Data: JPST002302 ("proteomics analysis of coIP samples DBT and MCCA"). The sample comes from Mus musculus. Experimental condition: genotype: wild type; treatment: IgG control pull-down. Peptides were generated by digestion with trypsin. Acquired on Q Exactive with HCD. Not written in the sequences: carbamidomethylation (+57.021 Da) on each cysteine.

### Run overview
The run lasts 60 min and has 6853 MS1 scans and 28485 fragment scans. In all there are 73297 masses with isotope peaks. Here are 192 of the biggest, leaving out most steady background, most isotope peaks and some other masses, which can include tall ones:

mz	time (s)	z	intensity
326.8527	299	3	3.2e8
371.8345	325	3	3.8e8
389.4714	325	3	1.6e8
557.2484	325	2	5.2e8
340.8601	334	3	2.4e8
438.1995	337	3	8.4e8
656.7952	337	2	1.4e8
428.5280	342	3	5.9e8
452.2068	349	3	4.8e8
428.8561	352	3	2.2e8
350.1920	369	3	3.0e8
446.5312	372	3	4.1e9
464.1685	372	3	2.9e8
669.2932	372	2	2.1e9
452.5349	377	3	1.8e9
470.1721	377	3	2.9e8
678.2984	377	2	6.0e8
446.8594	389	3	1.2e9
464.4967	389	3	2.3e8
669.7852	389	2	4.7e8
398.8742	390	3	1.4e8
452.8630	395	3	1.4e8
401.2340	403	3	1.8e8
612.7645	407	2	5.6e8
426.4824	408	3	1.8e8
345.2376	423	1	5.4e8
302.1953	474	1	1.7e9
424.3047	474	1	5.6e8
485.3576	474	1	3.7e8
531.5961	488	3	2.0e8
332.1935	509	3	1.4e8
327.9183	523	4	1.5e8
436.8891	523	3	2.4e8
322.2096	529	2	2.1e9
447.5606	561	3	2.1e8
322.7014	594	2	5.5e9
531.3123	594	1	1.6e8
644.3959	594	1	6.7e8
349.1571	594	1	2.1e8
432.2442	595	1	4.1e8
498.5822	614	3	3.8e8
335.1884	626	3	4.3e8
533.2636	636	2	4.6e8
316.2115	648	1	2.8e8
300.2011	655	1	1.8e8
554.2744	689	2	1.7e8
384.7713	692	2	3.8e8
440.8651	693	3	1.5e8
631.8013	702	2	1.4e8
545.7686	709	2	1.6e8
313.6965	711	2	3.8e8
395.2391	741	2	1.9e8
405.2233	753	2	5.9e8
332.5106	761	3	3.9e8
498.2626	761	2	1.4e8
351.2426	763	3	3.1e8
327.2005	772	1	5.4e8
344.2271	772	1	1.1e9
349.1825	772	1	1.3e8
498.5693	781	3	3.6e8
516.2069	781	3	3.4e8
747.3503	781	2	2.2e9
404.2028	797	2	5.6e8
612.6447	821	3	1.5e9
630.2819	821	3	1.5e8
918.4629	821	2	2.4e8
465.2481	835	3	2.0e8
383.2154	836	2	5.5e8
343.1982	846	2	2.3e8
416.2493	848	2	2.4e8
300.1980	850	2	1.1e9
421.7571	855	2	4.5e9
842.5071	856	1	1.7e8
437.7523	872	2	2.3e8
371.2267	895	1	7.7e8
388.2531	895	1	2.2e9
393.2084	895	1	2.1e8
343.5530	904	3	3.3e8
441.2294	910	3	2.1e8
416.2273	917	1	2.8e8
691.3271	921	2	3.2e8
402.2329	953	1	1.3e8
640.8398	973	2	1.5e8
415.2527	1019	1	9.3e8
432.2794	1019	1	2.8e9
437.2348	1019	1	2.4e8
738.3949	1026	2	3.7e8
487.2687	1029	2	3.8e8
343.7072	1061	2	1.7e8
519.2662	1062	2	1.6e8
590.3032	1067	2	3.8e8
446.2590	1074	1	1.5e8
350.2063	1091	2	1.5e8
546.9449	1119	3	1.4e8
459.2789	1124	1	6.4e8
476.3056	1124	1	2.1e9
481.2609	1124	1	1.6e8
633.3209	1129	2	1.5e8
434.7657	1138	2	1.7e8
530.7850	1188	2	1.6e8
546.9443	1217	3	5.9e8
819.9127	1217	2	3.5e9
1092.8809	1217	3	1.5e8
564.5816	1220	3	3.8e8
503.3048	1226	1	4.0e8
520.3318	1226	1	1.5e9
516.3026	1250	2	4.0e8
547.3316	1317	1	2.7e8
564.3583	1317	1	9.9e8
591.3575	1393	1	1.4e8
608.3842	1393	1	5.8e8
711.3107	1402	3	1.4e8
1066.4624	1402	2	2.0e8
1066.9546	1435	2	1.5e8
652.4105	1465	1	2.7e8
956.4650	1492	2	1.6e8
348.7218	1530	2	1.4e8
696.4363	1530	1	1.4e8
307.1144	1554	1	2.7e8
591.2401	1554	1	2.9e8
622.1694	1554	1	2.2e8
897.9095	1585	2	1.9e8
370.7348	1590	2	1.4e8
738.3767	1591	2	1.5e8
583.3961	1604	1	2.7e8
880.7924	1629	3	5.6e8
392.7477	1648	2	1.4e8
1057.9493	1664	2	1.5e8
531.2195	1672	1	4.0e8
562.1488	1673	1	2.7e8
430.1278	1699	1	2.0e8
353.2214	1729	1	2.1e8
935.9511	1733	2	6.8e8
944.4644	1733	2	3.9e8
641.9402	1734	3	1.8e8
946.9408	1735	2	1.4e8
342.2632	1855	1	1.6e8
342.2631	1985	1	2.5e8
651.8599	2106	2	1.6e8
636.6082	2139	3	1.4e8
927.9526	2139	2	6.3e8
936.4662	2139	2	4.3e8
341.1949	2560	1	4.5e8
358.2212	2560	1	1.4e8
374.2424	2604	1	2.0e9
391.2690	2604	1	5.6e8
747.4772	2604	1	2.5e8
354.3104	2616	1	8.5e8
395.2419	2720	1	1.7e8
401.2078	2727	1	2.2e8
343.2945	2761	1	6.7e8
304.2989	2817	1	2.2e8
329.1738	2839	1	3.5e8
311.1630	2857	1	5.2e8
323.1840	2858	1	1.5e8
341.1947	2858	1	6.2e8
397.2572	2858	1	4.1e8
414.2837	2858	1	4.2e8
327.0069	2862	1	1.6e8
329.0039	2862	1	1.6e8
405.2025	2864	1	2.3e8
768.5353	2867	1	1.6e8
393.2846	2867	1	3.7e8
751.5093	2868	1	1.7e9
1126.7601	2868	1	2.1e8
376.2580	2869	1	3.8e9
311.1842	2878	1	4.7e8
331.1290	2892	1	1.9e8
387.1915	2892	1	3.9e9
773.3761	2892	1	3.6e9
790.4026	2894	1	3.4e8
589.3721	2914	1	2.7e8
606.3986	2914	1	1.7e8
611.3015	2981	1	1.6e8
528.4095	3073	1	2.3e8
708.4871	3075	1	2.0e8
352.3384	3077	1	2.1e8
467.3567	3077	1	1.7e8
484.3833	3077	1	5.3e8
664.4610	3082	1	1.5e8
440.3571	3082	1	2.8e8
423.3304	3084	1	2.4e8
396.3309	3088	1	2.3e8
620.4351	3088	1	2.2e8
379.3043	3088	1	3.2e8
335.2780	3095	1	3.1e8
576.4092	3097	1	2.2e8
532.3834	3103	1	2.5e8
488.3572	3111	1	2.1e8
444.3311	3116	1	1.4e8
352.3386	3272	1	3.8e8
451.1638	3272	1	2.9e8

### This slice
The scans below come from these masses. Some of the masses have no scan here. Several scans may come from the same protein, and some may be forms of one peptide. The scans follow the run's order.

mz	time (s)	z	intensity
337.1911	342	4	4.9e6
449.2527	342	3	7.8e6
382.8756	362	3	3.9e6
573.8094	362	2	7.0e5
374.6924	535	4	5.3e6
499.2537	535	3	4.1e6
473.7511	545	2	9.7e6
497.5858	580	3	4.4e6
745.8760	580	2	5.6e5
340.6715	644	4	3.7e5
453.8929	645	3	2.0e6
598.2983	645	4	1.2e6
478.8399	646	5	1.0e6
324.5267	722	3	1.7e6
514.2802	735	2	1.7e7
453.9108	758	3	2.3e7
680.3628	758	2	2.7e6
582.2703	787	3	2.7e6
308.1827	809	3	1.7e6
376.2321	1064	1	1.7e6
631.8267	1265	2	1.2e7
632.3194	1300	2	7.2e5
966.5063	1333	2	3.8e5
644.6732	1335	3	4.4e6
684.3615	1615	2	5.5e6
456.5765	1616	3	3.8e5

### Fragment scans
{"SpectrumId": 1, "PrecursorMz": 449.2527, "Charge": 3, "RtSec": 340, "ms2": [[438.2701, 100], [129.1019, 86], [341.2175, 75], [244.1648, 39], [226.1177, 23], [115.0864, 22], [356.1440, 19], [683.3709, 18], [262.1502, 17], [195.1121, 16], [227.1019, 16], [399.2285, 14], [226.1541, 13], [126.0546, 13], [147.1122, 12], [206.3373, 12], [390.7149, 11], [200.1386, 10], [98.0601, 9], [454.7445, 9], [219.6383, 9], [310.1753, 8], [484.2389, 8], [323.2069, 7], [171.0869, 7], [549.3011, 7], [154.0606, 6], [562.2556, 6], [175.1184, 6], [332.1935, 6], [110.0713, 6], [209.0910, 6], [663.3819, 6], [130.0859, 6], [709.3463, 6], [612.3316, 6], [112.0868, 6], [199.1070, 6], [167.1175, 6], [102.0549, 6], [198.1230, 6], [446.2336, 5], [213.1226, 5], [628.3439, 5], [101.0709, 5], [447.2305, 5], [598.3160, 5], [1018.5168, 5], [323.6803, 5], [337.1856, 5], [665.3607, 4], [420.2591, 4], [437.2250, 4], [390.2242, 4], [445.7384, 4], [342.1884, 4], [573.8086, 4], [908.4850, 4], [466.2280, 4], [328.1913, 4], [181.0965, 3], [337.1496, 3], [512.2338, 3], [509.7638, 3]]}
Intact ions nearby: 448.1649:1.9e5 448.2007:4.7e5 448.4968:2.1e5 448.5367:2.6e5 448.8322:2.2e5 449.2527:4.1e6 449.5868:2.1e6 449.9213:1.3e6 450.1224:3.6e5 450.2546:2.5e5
Likeliest peptide: AKKPEEPQPPPK - 0.99
Peak labels: 101.0709 imm(Q), 102.0549 imm(E), 129.1019 y1-H2O, 130.0859 y1-NH3, 147.1122 y1, 167.1175 int. PP-CO, 195.1121 int. PP, 198.1230 int. PQ-CO, 199.1070 int. PE-CO, 200.1386 b2, 209.0910 int. PE-H2O, 219.6383 y4++, 226.1177 int. PQ, 226.1541 y2-H2O, 227.1019 int. PE, 244.1648 y2, 323.2069 y3-H2O, 323.6803 y6-NH3++, 332.1935 y6++, 341.2175 y3, 342.1884 b6++, 356.1440 int. PEE, 390.7149 b7++, 420.2591 y4-H2O, 438.2701 y4, 445.7384 b8-H2O++, 446.2336 b8-NH3++, 454.7445 b8++, 484.2389 int. KPEE, 509.7638 y9++, 549.3011 y5-NH3, 573.8086 y10++, 663.3819 y6, 665.3607 b6-H2O, 683.3709 b6, 908.4850 b8, 1018.5168 y9

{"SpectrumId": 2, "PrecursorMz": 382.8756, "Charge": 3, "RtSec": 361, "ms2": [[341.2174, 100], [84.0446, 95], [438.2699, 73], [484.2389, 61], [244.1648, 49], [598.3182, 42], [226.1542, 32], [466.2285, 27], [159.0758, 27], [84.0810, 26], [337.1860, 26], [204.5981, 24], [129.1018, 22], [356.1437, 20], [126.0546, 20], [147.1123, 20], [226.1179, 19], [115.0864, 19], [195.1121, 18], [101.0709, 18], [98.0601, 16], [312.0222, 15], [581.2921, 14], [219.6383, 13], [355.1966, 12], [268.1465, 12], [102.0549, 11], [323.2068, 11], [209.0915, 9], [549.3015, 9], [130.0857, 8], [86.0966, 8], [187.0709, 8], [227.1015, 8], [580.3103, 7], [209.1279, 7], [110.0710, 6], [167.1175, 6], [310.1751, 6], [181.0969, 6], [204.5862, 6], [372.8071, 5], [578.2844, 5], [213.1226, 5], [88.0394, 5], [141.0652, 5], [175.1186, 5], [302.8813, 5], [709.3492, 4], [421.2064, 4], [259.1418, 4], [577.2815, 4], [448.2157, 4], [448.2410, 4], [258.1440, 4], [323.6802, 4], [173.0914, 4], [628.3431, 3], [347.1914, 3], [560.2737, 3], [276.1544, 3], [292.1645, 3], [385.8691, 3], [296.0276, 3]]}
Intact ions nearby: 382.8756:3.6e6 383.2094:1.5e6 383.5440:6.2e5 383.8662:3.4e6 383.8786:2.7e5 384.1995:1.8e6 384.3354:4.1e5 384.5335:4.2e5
Compared with scan 1, the neutral mass is about 199.13 Da lighter. Shared peaks include that scan's y1, y2, y3, y4 and y4++. Moved by the same mass: that scan's b6 to 484.2389 (b4 here), b8 to 709.3492 (b6 here).
Likeliest peptide: KPEEPQPPPK - 0.99
Peak labels: 84.0446 imm(E-H2O), 84.0810 imm(K-NH3), 101.0709 imm(Q), 102.0549 imm(E), 129.1018 y1-H2O, 130.0857 y1-NH3, 147.1123 y1, 167.1175 int. PP-CO, 195.1121 int. PP, 209.0915 int. PE-H2O, 209.1279 b2-NH3, 219.6383 y4++, 226.1179 int. PQ, 226.1542 b2, 227.1015 int. PE, 244.1648 y2, 292.1645 int. PPP, 323.2068 y3-H2O, 323.6802 y6-NH3++, 337.1860 b3-H2O, 341.2174 y3, 355.1966 b3, 356.1437 int. PEE, 438.2699 y4, 466.2285 b4-H2O, 484.2389 b4, 549.3015 y5-NH3, 581.2921 b5, 709.3492 b6

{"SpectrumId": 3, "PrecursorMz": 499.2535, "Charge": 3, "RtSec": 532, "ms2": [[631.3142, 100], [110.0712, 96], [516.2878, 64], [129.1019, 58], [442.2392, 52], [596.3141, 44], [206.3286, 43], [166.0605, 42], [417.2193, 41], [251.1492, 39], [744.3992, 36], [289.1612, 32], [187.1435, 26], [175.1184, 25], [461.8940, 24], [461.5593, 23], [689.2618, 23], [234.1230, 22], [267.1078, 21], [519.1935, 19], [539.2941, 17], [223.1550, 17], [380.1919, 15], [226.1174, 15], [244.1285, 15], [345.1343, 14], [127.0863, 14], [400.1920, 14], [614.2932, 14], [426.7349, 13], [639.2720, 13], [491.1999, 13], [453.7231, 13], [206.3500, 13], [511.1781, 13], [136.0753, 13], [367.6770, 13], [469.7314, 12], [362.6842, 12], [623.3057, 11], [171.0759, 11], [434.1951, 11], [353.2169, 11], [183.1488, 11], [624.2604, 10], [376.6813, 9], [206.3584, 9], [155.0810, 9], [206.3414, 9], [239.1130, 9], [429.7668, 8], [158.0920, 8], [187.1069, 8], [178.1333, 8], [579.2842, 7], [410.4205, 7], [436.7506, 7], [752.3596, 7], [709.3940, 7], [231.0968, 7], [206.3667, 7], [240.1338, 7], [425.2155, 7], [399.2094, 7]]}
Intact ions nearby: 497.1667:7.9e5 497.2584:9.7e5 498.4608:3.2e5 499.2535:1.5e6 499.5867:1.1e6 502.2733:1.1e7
Likeliest peptide: IHEEDKIDVQGGR - 0.99
Peak labels: 110.0712 imm(H), 158.0920 y1-NH3, 175.1184 y1, 223.1550 a2, 239.1130 int. HE-CO, 244.1285 int. DK, 251.1492 b2, 267.1078 int. HE, 289.1612 y3, 367.6770 b6-H2O++, 376.6813 b6++, 380.1919 b3, 399.2094 y4-H2O, 400.1920 y4-NH3, 417.2193 y4, 436.7506 y8++, 461.5593 y12+++, 461.8940 y12+++ isotope, 511.1781 int. HEED, 516.2878 y5, 614.2932 y6-NH3, 623.3057 y11++, 624.2604 b5, 631.3142 y6, 744.3992 y7, 752.3596 b6

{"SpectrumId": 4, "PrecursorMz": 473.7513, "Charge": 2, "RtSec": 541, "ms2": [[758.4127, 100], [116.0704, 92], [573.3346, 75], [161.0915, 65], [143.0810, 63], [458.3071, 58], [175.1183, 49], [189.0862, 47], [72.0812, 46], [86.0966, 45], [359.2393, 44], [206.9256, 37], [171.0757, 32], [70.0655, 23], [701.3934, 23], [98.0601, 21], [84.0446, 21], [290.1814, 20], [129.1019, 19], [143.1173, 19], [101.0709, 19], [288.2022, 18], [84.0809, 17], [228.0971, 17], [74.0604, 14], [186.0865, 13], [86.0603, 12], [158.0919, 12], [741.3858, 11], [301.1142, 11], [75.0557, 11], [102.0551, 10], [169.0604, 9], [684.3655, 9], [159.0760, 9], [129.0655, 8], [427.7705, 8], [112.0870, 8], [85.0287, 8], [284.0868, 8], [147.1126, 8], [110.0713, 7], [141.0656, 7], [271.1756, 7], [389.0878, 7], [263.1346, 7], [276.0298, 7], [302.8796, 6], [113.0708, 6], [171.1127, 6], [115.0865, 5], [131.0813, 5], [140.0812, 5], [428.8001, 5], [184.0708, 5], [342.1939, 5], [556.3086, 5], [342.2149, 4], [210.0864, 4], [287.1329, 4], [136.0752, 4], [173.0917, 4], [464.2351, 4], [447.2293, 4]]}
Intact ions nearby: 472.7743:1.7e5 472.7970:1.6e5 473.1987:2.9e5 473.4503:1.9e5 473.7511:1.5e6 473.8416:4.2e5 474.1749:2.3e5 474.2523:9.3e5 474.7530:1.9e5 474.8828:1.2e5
Likeliest peptide: STGQDVALR - 0.99
Peak labels: 72.0812 imm(V), 74.0604 imm(T), 84.0446 imm(Q-NH3), 86.0966 imm(L/I), 101.0709 imm(Q), 112.0870 imm(R-NH3), 131.0813 int. TG-CO, 141.0656 int. TG-H2O, 143.1173 int. VA-CO, 158.0919 y1-NH3, 159.0760 int. TG, 161.0915 a2, 171.0757 b2-H2O, 171.1127 int. VA, 175.1183 y1, 186.0865 int. GQ, 189.0862 b2, 228.0971 b3-H2O, 271.1756 y2-NH3, 287.1329 int. TGQ, 288.2022 y2, 301.1142 int. GQD, 342.1939 y6-H2O++, 342.2149 y3-NH3, 359.2393 y3, 458.3071 y4, 556.3086 y5-NH3, 573.3346 y5, 684.3655 y6-NH3, 701.3934 y6, 741.3858 y7-NH3, 758.4127 y7

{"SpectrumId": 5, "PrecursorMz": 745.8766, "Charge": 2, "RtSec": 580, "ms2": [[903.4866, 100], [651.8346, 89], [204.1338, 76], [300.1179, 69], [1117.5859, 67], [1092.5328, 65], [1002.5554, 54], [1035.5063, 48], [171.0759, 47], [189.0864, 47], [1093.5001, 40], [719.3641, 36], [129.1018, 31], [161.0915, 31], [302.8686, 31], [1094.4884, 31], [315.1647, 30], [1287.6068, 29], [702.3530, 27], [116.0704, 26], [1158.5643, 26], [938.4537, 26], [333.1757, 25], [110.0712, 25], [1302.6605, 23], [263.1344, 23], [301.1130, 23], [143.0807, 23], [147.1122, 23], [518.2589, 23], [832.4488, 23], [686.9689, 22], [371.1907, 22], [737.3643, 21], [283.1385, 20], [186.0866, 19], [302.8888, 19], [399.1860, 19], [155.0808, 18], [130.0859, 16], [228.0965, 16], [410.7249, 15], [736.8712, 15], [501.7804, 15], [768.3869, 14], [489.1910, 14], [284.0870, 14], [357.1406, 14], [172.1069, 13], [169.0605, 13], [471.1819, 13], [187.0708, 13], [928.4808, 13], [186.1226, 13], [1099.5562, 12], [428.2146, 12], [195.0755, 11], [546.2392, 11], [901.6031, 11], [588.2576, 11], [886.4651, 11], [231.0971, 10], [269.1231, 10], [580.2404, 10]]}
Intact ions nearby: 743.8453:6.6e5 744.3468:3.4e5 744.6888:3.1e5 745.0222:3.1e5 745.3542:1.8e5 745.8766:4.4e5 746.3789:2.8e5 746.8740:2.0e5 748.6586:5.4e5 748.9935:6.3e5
Compared with scan 4, the neutral mass is about 544.25 Da heavier. Recurring here: scan 4's b2. Shifted by that mass: scan 4's y1 to 719.3641 (y6 here), y2 to 832.4488 (y7 here), y3 to 903.4866 (y8 here), y4 to 1002.5554 (y9 here), y5 to 1117.5859 (y10 here).
Likeliest peptide: STGQDVALRTEEGK - 0.99
Peak labels: 129.1018 y1-H2O, 130.0859 y1-NH3, 147.1122 y1, 161.0915 a2, 169.0605 int. EG-H2O, 171.0759 b2-H2O, 186.0866 int. GQ, 186.1226 y2-H2O, 187.0708 int. EG, 189.0864 b2, 204.1338 y2, 228.0965 b3-H2O, 231.0971 int. TE, 301.1130 int. GQD, 315.1647 y3-H2O, 333.1757 y3, 357.1406 b4-NH3, 471.1819 b5-H2O, 489.1910 b5, 501.7804 y9++, 546.2392 y5-NH3, 588.2576 b6, 651.8346 y12++, 702.3530 y13++, 719.3641 y6, 736.8712 p-H2O++, 737.3643 p-NH3++, 832.4488 y7, 886.4651 y8-NH3, 903.4866 y8, 928.4808 b9, 1002.5554 y9, 1117.5859 y10, 1158.5643 b11, 1287.6068 b12, 1302.6605 y12

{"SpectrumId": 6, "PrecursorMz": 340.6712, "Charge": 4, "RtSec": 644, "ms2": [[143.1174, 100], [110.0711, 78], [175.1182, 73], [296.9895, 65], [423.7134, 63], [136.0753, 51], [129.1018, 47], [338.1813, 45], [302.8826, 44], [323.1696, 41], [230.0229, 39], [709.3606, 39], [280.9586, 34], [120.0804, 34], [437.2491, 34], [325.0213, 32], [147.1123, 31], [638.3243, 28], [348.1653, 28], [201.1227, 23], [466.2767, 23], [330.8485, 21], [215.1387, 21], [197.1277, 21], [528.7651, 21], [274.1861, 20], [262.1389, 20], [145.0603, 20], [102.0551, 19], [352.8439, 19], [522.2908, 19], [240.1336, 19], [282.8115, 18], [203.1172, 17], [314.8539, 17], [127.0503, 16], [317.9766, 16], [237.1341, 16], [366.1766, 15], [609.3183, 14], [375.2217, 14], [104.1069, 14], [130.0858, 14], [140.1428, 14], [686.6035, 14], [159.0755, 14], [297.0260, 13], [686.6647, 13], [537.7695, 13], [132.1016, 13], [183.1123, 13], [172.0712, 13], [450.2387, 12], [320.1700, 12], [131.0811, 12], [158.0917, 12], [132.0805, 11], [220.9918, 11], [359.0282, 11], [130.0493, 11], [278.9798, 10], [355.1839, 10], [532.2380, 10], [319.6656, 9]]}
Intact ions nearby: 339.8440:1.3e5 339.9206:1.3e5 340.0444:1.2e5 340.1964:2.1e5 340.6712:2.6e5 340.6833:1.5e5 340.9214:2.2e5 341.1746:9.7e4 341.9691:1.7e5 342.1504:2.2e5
Likeliest peptide: DGIEVHAGDKYR - 0.99
Peak labels: 102.0551 imm(E), 110.0711 imm(H), 136.0753 imm(Y), 145.0603 a2, 158.0917 y1-NH3, 175.1182 y1, 282.8115 y7+++, 319.6656 y5++, 320.1700 y2-H2O, 338.1813 y2, 348.1653 int. EVH-H2O, 355.1839 y6++, 366.1766 int. EVH, 423.7134 y7++, 466.2767 y3, 528.7651 y9-H2O++, 537.7695 y9++, 638.3243 y5, 709.3606 y6

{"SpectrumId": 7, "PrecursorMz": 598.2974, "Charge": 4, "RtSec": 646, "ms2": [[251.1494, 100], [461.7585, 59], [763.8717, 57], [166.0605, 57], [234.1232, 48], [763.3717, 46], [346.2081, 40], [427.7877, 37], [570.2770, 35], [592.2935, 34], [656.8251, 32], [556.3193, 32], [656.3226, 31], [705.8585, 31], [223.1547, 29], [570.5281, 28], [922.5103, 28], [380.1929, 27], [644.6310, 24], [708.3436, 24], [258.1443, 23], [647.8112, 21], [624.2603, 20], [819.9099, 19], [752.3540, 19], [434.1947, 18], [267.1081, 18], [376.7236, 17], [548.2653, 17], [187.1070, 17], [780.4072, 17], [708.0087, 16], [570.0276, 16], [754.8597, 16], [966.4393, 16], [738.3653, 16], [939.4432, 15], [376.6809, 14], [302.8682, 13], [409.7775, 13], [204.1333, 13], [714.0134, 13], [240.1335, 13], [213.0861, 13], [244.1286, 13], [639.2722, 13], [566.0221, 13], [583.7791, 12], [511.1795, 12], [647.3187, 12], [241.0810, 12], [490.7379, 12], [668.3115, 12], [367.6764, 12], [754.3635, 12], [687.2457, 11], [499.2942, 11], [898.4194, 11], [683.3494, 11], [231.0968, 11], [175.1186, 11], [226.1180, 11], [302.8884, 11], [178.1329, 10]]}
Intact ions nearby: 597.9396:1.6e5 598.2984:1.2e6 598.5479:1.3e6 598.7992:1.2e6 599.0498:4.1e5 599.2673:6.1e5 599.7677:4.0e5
Against scan 3, the neutral mass is about 894.42 Da heavier. Shared peaks include scan 3's b2, b3, b5, b6 and b6++.
Likeliest peptide: IHEEDKIDVQGGRDHLSDAQK - 0.99
Peak labels: 223.1547 a2, 244.1286 int. DK, 251.1494 b2, 258.1443 y2-NH3, 267.1081 int. HE, 346.2081 y3, 367.6764 b6-H2O++, 376.6809 b6++, 380.1929 b3, 490.7379 b8++, 511.1795 int. HEED, 548.2653 y5, 570.0276 y20++++, 570.2770 y20++++ isotope, 570.5281 y20++++ 2nd isotope, 583.7791 y11-NH3++, 592.2935 y11++, 624.2603 b5, 647.3187 y12-H2O++, 647.8112 y12-NH3++, 656.3226 y12++, 656.8251 y12++ isotope, 705.8585 y13++, 714.0134 y19+++, 752.3540 b6, 754.3635 y14-H2O++, 754.8597 y14-NH3++, 763.3717 y14++, 763.8717 y14++ isotope, 780.4072 y7-H2O, 819.9099 y15++

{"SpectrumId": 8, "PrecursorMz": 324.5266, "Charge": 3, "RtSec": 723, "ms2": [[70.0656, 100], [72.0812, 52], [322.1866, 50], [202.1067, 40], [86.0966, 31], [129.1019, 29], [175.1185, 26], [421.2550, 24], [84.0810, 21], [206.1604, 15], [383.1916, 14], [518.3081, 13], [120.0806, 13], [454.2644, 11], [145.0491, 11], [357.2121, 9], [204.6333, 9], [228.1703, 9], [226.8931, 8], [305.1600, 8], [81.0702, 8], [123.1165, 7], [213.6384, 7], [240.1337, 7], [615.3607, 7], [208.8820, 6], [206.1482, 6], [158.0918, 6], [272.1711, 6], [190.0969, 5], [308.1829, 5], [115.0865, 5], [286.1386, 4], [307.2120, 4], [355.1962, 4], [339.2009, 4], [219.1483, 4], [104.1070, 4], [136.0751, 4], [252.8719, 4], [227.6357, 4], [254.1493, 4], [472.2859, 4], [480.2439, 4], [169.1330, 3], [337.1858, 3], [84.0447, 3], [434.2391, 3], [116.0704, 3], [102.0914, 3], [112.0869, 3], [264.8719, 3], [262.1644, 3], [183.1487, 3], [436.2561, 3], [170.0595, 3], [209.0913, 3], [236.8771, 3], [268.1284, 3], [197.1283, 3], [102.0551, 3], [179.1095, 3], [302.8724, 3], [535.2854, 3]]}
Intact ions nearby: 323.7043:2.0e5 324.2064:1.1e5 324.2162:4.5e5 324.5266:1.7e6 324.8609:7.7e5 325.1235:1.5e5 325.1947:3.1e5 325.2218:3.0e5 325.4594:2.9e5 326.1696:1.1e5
Likeliest peptide: VKEPPVFR - 0.99
Peak labels: 70.0656 imm(P), 72.0812 imm(V), 84.0447 imm(E-H2O), 84.0810 imm(K-NH3), 102.0551 imm(E), 112.0869 imm(R-NH3), 120.0806 imm(F), 158.0918 y1-NH3, 169.1330 int. PV-CO, 175.1185 y1, 179.1095 b3++, 197.1283 int. PV, 227.6357 b4++, 228.1703 b2, 305.1600 y2-NH3, 308.1829 y5++, 322.1866 y2, 337.1858 int. KEP-H2O, 339.2009 b3-H2O, 355.1962 int. KEP, 357.2121 b3, 421.2550 y3, 436.2561 b4-H2O, 454.2644 b4, 518.3081 y4, 615.3607 y5

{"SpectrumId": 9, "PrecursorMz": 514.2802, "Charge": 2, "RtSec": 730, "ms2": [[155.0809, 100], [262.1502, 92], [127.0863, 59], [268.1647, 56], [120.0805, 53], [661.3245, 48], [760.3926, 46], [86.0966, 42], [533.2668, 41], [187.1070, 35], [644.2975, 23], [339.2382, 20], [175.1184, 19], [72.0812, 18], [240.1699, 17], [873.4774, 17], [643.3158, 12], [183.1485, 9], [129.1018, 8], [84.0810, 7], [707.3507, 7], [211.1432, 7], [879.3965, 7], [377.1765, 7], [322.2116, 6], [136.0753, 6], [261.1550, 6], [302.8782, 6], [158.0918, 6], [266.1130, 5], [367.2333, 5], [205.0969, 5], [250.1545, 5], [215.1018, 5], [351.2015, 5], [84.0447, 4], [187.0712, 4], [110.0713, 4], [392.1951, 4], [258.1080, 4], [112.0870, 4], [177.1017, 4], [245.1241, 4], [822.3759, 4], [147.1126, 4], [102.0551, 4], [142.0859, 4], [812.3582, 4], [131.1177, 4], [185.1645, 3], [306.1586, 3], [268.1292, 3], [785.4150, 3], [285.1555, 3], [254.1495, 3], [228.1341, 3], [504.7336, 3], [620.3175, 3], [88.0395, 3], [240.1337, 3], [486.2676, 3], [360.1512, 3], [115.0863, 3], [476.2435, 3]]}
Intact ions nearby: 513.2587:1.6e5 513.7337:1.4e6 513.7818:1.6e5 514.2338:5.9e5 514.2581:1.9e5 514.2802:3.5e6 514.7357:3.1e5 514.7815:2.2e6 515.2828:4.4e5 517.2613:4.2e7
Likeliest peptide: GPLVQGVDSR - 0.99
Peak labels: 72.0812 imm(V), 84.0447 imm(Q-NH3), 86.0966 imm(L/I), 88.0395 imm(D), 112.0870 imm(R-NH3), 127.0863 a2, 155.0809 b2, 158.0918 y1-NH3, 175.1184 y1, 183.1485 int. PL-CO, 187.1070 int. VD-CO, 211.1432 int. PL, 215.1018 int. VD, 228.1341 int. VQ, 240.1699 a3, 245.1241 y2-NH3, 250.1545 b3-H2O, 262.1502 y2, 268.1647 b3, 285.1555 int. VQG, 339.2382 a4, 360.1512 y3-NH3, 367.2333 b4, 377.1765 y3, 476.2435 y4, 533.2668 y5, 643.3158 y6-H2O, 644.2975 y6-NH3, 661.3245 y6, 760.3926 y7, 873.4774 y8

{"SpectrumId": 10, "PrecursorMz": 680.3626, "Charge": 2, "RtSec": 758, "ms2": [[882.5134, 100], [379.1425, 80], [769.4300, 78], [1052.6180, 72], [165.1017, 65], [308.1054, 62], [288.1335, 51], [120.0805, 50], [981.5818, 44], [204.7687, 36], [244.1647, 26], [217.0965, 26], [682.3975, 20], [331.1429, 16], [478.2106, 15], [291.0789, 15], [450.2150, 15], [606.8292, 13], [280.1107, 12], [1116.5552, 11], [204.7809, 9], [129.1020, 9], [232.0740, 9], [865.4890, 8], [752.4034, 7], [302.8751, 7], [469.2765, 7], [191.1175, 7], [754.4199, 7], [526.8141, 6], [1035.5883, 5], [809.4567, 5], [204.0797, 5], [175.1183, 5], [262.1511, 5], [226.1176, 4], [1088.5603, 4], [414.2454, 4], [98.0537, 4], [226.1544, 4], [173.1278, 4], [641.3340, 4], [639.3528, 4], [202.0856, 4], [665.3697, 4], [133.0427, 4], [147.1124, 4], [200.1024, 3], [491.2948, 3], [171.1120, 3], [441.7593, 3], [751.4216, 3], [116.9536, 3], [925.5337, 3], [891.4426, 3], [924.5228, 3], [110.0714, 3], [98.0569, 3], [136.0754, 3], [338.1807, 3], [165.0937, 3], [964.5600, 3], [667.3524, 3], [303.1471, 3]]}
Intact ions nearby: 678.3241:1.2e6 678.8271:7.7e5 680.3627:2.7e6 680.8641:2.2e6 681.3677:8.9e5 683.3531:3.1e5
Likeliest peptide: FCAVISGRPQPK - 0.99
Peak labels: 120.0805 imm(F), 129.1020 y1-H2O, 133.0427 imm(C(cam)), 147.1124 y1, 171.1120 int. AV, 204.0797 int. CA-CO, 226.1176 int. PQ, 226.1544 y2-H2O, 232.0740 int. CA, 244.1647 y2, 280.1107 a2, 308.1054 b2, 331.1429 int. CAV, 379.1425 b3, 414.2454 int. ISGR, 441.7593 y8++, 450.2150 a4, 469.2765 y4, 478.2106 b4, 491.2948 y9++, 526.8141 y10++, 606.8292 y11++, 665.3697 y6-NH3, 682.3975 y6, 751.4216 y7-H2O, 752.4034 y7-NH3, 769.4300 y7, 865.4890 y8-NH3, 882.5134 y8, 891.4426 b8, 964.5600 y9-NH3, 981.5818 y9, 1035.5883 y10-NH3, 1052.6180 y10, 1088.5603 a10, 1116.5552 b10

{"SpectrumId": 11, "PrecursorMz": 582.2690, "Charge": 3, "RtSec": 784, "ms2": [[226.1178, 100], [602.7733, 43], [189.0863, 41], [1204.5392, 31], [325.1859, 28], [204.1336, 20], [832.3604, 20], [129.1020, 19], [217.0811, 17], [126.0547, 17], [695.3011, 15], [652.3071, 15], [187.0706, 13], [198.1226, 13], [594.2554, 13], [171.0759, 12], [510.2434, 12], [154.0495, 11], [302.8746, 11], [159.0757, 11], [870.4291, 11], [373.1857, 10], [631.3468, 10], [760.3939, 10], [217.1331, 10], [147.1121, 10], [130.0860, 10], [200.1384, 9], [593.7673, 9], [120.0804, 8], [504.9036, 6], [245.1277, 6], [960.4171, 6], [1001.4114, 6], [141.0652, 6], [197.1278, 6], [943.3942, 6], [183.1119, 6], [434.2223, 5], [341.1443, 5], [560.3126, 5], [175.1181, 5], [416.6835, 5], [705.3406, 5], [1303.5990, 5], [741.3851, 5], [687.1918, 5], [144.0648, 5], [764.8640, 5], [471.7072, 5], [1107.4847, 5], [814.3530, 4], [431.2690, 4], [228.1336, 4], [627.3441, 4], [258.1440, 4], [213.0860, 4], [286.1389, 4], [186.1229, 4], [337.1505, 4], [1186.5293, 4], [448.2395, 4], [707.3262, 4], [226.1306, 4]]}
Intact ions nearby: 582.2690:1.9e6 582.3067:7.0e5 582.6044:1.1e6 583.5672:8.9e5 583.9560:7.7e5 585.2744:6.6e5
Likeliest peptide: SEPQVPFQHTCTEGK - 0.99
Peak labels: 120.0804 imm(F), 129.1020 y1-H2O, 130.0860 y1-NH3, 147.1121 y1, 159.0757 int. EG-CO, 186.1229 y2-H2O, 187.0706 int. EG, 189.0863 a2, 197.1278 int. VP, 198.1226 int. PQ-CO, 200.1384 int. QV-CO, 204.1336 y2, 217.0811 b2, 217.1331 int. PF-CO, 226.1178 int. PQ, 228.1336 int. QV, 245.1277 int. PF, 286.1389 a3, 325.1859 int. PQV, 373.1857 int. PFQ, 416.6835 y7++, 434.2223 y4, 471.7072 y8-H2O++, 510.2434 y13+++, 593.7673 y10-H2O++, 594.2554 y5, 602.7733 y10++, 652.3071 y11++, 695.3011 y6, 707.3262 y12-H2O++, 764.8640 y13++, 814.3530 y7-H2O, 832.3604 y7, 943.3942 y8-NH3, 960.4171 y8, 1107.4847 y9, 1186.5293 y10-H2O, 1204.5392 y10, 1303.5990 y11

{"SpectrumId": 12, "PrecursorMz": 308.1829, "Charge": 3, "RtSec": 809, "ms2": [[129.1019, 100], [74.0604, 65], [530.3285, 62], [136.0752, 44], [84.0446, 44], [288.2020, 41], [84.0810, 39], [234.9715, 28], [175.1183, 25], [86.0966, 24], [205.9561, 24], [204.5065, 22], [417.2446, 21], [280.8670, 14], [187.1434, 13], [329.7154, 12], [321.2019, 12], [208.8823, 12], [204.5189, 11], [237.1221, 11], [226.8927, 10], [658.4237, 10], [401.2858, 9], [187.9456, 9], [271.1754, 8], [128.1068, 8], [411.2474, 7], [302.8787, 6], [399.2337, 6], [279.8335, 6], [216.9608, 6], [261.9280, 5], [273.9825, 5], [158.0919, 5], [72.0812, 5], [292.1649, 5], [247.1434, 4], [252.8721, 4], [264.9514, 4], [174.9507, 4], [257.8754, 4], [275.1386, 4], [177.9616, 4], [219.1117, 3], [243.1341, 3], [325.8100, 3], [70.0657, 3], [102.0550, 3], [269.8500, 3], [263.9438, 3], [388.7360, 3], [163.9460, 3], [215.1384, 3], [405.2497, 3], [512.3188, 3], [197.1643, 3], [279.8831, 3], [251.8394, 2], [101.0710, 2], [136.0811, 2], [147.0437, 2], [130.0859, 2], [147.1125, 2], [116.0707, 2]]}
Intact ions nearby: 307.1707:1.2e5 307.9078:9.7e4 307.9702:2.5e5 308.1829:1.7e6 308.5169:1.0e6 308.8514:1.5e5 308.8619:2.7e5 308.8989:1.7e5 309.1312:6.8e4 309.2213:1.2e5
Likeliest peptide: TYKLEIR - 0.99
Peak labels: 74.0604 a1, 84.0446 imm(E-H2O), 84.0810 imm(K-NH3), 86.0966 imm(L/I), 102.0550 imm(E), 136.0752 imm(Y), 158.0919 y1-NH3, 175.1183 y1, 215.1384 int. LE-CO, 237.1221 a2, 243.1341 int. LE, 271.1754 y2-NH3, 288.2020 y2, 292.1649 int. YK, 321.2019 y5-NH3++, 329.7154 y5++, 399.2337 y3-H2O, 405.2497 int. YKL, 411.2474 y6++, 417.2446 y3, 512.3188 y4-H2O, 530.3285 y4, 658.4237 y5

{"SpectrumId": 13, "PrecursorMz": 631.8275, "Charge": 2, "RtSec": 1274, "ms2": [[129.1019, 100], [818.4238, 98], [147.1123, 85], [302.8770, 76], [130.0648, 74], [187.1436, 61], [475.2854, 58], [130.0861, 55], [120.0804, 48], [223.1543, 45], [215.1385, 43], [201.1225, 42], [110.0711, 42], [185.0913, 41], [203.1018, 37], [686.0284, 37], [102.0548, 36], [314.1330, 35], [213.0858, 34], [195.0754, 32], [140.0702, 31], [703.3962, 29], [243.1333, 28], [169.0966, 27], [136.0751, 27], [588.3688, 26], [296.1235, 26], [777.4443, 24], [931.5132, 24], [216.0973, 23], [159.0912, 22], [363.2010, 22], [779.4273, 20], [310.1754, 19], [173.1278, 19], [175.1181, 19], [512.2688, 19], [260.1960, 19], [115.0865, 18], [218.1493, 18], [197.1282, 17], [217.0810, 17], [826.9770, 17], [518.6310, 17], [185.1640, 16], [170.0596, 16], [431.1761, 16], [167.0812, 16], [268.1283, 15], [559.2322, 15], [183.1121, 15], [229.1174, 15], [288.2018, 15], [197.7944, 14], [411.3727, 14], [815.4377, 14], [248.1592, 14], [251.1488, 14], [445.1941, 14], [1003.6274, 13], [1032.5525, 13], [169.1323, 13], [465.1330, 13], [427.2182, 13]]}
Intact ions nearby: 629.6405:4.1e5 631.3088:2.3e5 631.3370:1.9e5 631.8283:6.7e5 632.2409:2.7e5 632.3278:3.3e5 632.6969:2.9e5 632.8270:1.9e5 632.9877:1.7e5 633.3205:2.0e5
Likeliest peptide: ETTLDDISQIK - 0.99
Peak labels: 102.0548 a1, 129.1019 y1-H2O, 130.0861 y1-NH3, 147.1123 y1, 203.1018 a2, 213.0858 b2-H2O, 260.1960 y2, 314.1330 b3-H2O, 427.2182 b4-H2O, 431.1761 int. DDIS, 445.1941 int. TLDD, 475.2854 y4, 588.3688 y5, 703.3962 y6, 818.4238 y7, 931.5132 y8, 1032.5525 y9

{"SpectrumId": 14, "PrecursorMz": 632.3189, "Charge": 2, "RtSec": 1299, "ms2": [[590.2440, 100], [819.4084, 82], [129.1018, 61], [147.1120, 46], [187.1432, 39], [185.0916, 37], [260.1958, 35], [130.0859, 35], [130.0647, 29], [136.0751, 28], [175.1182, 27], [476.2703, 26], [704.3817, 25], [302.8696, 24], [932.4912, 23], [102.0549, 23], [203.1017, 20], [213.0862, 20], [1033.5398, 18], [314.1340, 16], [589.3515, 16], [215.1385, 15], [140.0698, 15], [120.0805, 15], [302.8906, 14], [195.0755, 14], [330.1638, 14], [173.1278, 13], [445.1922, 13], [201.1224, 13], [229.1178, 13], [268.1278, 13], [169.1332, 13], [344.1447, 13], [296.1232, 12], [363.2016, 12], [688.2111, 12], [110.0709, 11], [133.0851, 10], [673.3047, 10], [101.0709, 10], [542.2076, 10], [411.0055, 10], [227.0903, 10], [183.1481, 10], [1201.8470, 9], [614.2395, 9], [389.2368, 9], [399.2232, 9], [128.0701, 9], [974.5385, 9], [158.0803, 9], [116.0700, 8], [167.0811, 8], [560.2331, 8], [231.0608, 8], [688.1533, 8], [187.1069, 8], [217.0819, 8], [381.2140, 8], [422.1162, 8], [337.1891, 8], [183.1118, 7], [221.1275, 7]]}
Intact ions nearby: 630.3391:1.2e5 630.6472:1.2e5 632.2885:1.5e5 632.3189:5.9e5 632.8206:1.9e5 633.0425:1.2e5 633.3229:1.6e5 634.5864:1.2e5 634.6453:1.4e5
Against scan 13, the neutral mass is about 0.98 Da heavier. Shared peaks include that scan's y1 and y2. Moved by the same mass: scan 13's y4 to 476.2703, y5 to 589.3515, y6 to 704.3817, y7 to 819.4084, y8 to 932.4912.
Likeliest peptide: ETTLDDISQ[Deamidated]IK - 0.99
Peak labels: 102.0549 a1, 129.1018 y1-H2O, 130.0859 y1-NH3, 147.1120 y1, 203.1017 a2, 213.0862 b2-H2O, 260.1958 y2, 314.1340 b3-H2O, 330.1638 int. TLD, 344.1447 int. LDD, 389.2368 y3, 445.1922 int. TLDD, 476.2703 y4, 589.3515 y5, 704.3817 y6, 819.4084 y7, 932.4912 y8, 1033.5398 y9

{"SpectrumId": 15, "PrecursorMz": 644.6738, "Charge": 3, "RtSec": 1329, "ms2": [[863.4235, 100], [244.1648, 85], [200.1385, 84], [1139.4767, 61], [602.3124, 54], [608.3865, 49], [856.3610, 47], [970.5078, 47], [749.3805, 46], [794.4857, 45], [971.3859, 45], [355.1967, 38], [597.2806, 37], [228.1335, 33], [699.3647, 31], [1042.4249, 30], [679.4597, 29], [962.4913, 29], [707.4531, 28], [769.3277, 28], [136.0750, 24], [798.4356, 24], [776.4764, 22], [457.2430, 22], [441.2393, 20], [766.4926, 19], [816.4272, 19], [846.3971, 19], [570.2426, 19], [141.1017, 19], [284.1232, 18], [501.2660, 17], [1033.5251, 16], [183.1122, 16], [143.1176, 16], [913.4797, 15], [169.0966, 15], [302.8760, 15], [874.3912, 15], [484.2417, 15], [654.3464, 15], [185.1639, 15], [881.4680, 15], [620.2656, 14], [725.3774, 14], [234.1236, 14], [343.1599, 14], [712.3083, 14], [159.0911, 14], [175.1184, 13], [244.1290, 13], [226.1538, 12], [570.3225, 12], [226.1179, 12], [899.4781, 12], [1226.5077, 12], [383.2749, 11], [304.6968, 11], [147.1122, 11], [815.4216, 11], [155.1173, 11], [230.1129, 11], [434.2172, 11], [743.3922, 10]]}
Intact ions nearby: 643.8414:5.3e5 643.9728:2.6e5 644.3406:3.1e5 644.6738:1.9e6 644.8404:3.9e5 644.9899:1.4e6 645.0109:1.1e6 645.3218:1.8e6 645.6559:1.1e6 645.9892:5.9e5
Likeliest peptide: NIDKVEVTAVNFTQEPK - 0.99
Peak labels: 147.1122 y1, 200.1385 a2, 226.1538 y2-H2O, 228.1335 b2, 230.1129 int. TQ, 244.1290 int. DK, 244.1648 y2, 343.1599 b3, 355.1967 y3-H2O, 441.2393 b8-H2O++, 484.2417 y4-NH3, 501.2660 y4, 570.3225 b5, 602.3124 y5, 699.3647 b6, 749.3805 y6, 798.4356 b7, 846.3971 y7-NH3, 863.4235 y7, 881.4680 b8-H2O, 899.4781 b8, 962.4913 y8, 970.5078 b9, 1033.5251 y9
Probable co-eluting peptide: LRLPQVSPADSGDYVCR (3+), giving 175.1184 y1, 383.2749 b3, 434.2172 y3, 597.2806 y4, 608.3865 b5, 707.4531 b6, 712.3083 y5, 769.3277 y6, 794.4857 b7, 856.3610 y7, 971.3859 y8, 1042.4249 y9, 1139.4767 y10, 1226.5077 y11

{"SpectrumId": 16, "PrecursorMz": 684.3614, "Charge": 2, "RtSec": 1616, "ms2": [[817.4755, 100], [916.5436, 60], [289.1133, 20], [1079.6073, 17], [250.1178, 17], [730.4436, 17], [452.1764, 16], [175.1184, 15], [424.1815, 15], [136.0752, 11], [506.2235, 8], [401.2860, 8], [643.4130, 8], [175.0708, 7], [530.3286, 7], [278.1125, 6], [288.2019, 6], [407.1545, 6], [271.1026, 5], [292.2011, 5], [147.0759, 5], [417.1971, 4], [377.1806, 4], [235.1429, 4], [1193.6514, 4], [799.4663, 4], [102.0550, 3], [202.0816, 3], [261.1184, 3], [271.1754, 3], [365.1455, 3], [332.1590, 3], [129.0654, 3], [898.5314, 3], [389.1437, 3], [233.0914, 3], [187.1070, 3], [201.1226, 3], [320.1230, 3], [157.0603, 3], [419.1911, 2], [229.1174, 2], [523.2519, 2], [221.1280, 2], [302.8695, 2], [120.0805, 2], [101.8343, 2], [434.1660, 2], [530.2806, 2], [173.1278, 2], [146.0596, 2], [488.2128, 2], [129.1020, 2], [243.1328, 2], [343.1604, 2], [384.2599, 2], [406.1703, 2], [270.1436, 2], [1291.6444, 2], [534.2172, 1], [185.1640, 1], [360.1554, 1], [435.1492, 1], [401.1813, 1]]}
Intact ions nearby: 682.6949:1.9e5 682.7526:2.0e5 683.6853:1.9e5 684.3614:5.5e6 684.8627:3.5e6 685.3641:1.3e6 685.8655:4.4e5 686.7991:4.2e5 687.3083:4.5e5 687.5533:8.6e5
Likeliest peptide: SSNYVSSLEILR - 0.99
Peak labels: 102.0550 imm(E), 136.0752 imm(Y), 147.0759 a2, 157.0603 b2-H2O, 173.1278 int. SL-CO, 175.0708 b2, 175.1184 y1, 187.1070 int. VS, 201.1226 int. SL, 202.0816 int. SN, 243.1328 int. LE, 250.1178 int. NY-CO, 261.1184 a3, 271.1026 b3-H2O, 271.1754 y2-NH3, 278.1125 int. NY, 288.2019 y2, 289.1133 b3, 365.1455 int. SNY, 377.1806 int. NYV, 384.2599 y3-NH3, 401.2860 y3, 417.1971 int. SSLE, 424.1815 a4, 434.1660 b4-H2O, 435.1492 b4-NH3, 452.1764 b4, 530.3286 y4, 534.2172 b5-NH3, 643.4130 y5, 730.4436 y6, 799.4663 y7-H2O, 817.4755 y7, 898.5314 y8-H2O, 916.5436 y8, 1079.6073 y9, 1193.6514 y10

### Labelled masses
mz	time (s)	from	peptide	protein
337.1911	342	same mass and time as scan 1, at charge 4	AKKPEEPQPPPK	Ttn
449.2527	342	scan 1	AKKPEEPQPPPK	Ttn
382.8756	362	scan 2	KPEEPQPPPK	Ttn
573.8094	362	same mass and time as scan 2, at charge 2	KPEEPQPPPK	Ttn
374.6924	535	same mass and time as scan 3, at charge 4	IHEEDKIDVQGGR	Ttn
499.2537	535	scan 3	IHEEDKIDVQGGR	Ttn
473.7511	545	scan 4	STGQDVALR	Ttn
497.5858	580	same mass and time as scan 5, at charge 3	STGQDVALRTEEGK	Ttn
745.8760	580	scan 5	STGQDVALRTEEGK	Ttn
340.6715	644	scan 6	DGIEVHAGDKYR	Ttn
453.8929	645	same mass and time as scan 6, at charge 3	DGIEVHAGDKYR	Ttn
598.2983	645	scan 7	IHEEDKIDVQGGRDHLSDAQK	Ttn
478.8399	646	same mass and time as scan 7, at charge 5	IHEEDKIDVQGGRDHLSDAQK	Ttn
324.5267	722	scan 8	VKEPPVFR	Ttn
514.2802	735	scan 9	GPLVQGVDSR	Ttn
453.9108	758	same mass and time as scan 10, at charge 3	FCAVISGRPQPK	Ttn
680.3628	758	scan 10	FCAVISGRPQPK	Ttn
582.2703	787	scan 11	SEPQVPFQHTCTEGK	Ttn
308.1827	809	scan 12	TYKLEIR	Ttn
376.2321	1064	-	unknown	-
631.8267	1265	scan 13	ETTLDDISQIK	Ttn
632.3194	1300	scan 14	ETTLDDISQ[Deamidated]IK	Ttn
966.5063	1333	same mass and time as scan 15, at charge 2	NIDKVEVTAVNFTQEPK	Ttn
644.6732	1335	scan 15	NIDKVEVTAVNFTQEPK	Ttn
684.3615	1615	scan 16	SSNYVSSLEILR	Ttn
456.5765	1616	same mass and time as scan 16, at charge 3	SSNYVSSLEILR	Ttn

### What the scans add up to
- Scans 1, 2, 3, 4, 5, 6, 7, 8, 9, 10, 11, 12, 13, 14, 15 and 16: 15 peptides of Titin (Ttn, A2ASS6). These scans cover residues 2216-2227, 3264-3275, 3746-3755, 3952-3966, 3977-3990, 4085-4101, 4159-4179, 4394-4405, 8283-8290, 12763-12774 and 13416-13433 of its 35213 residues.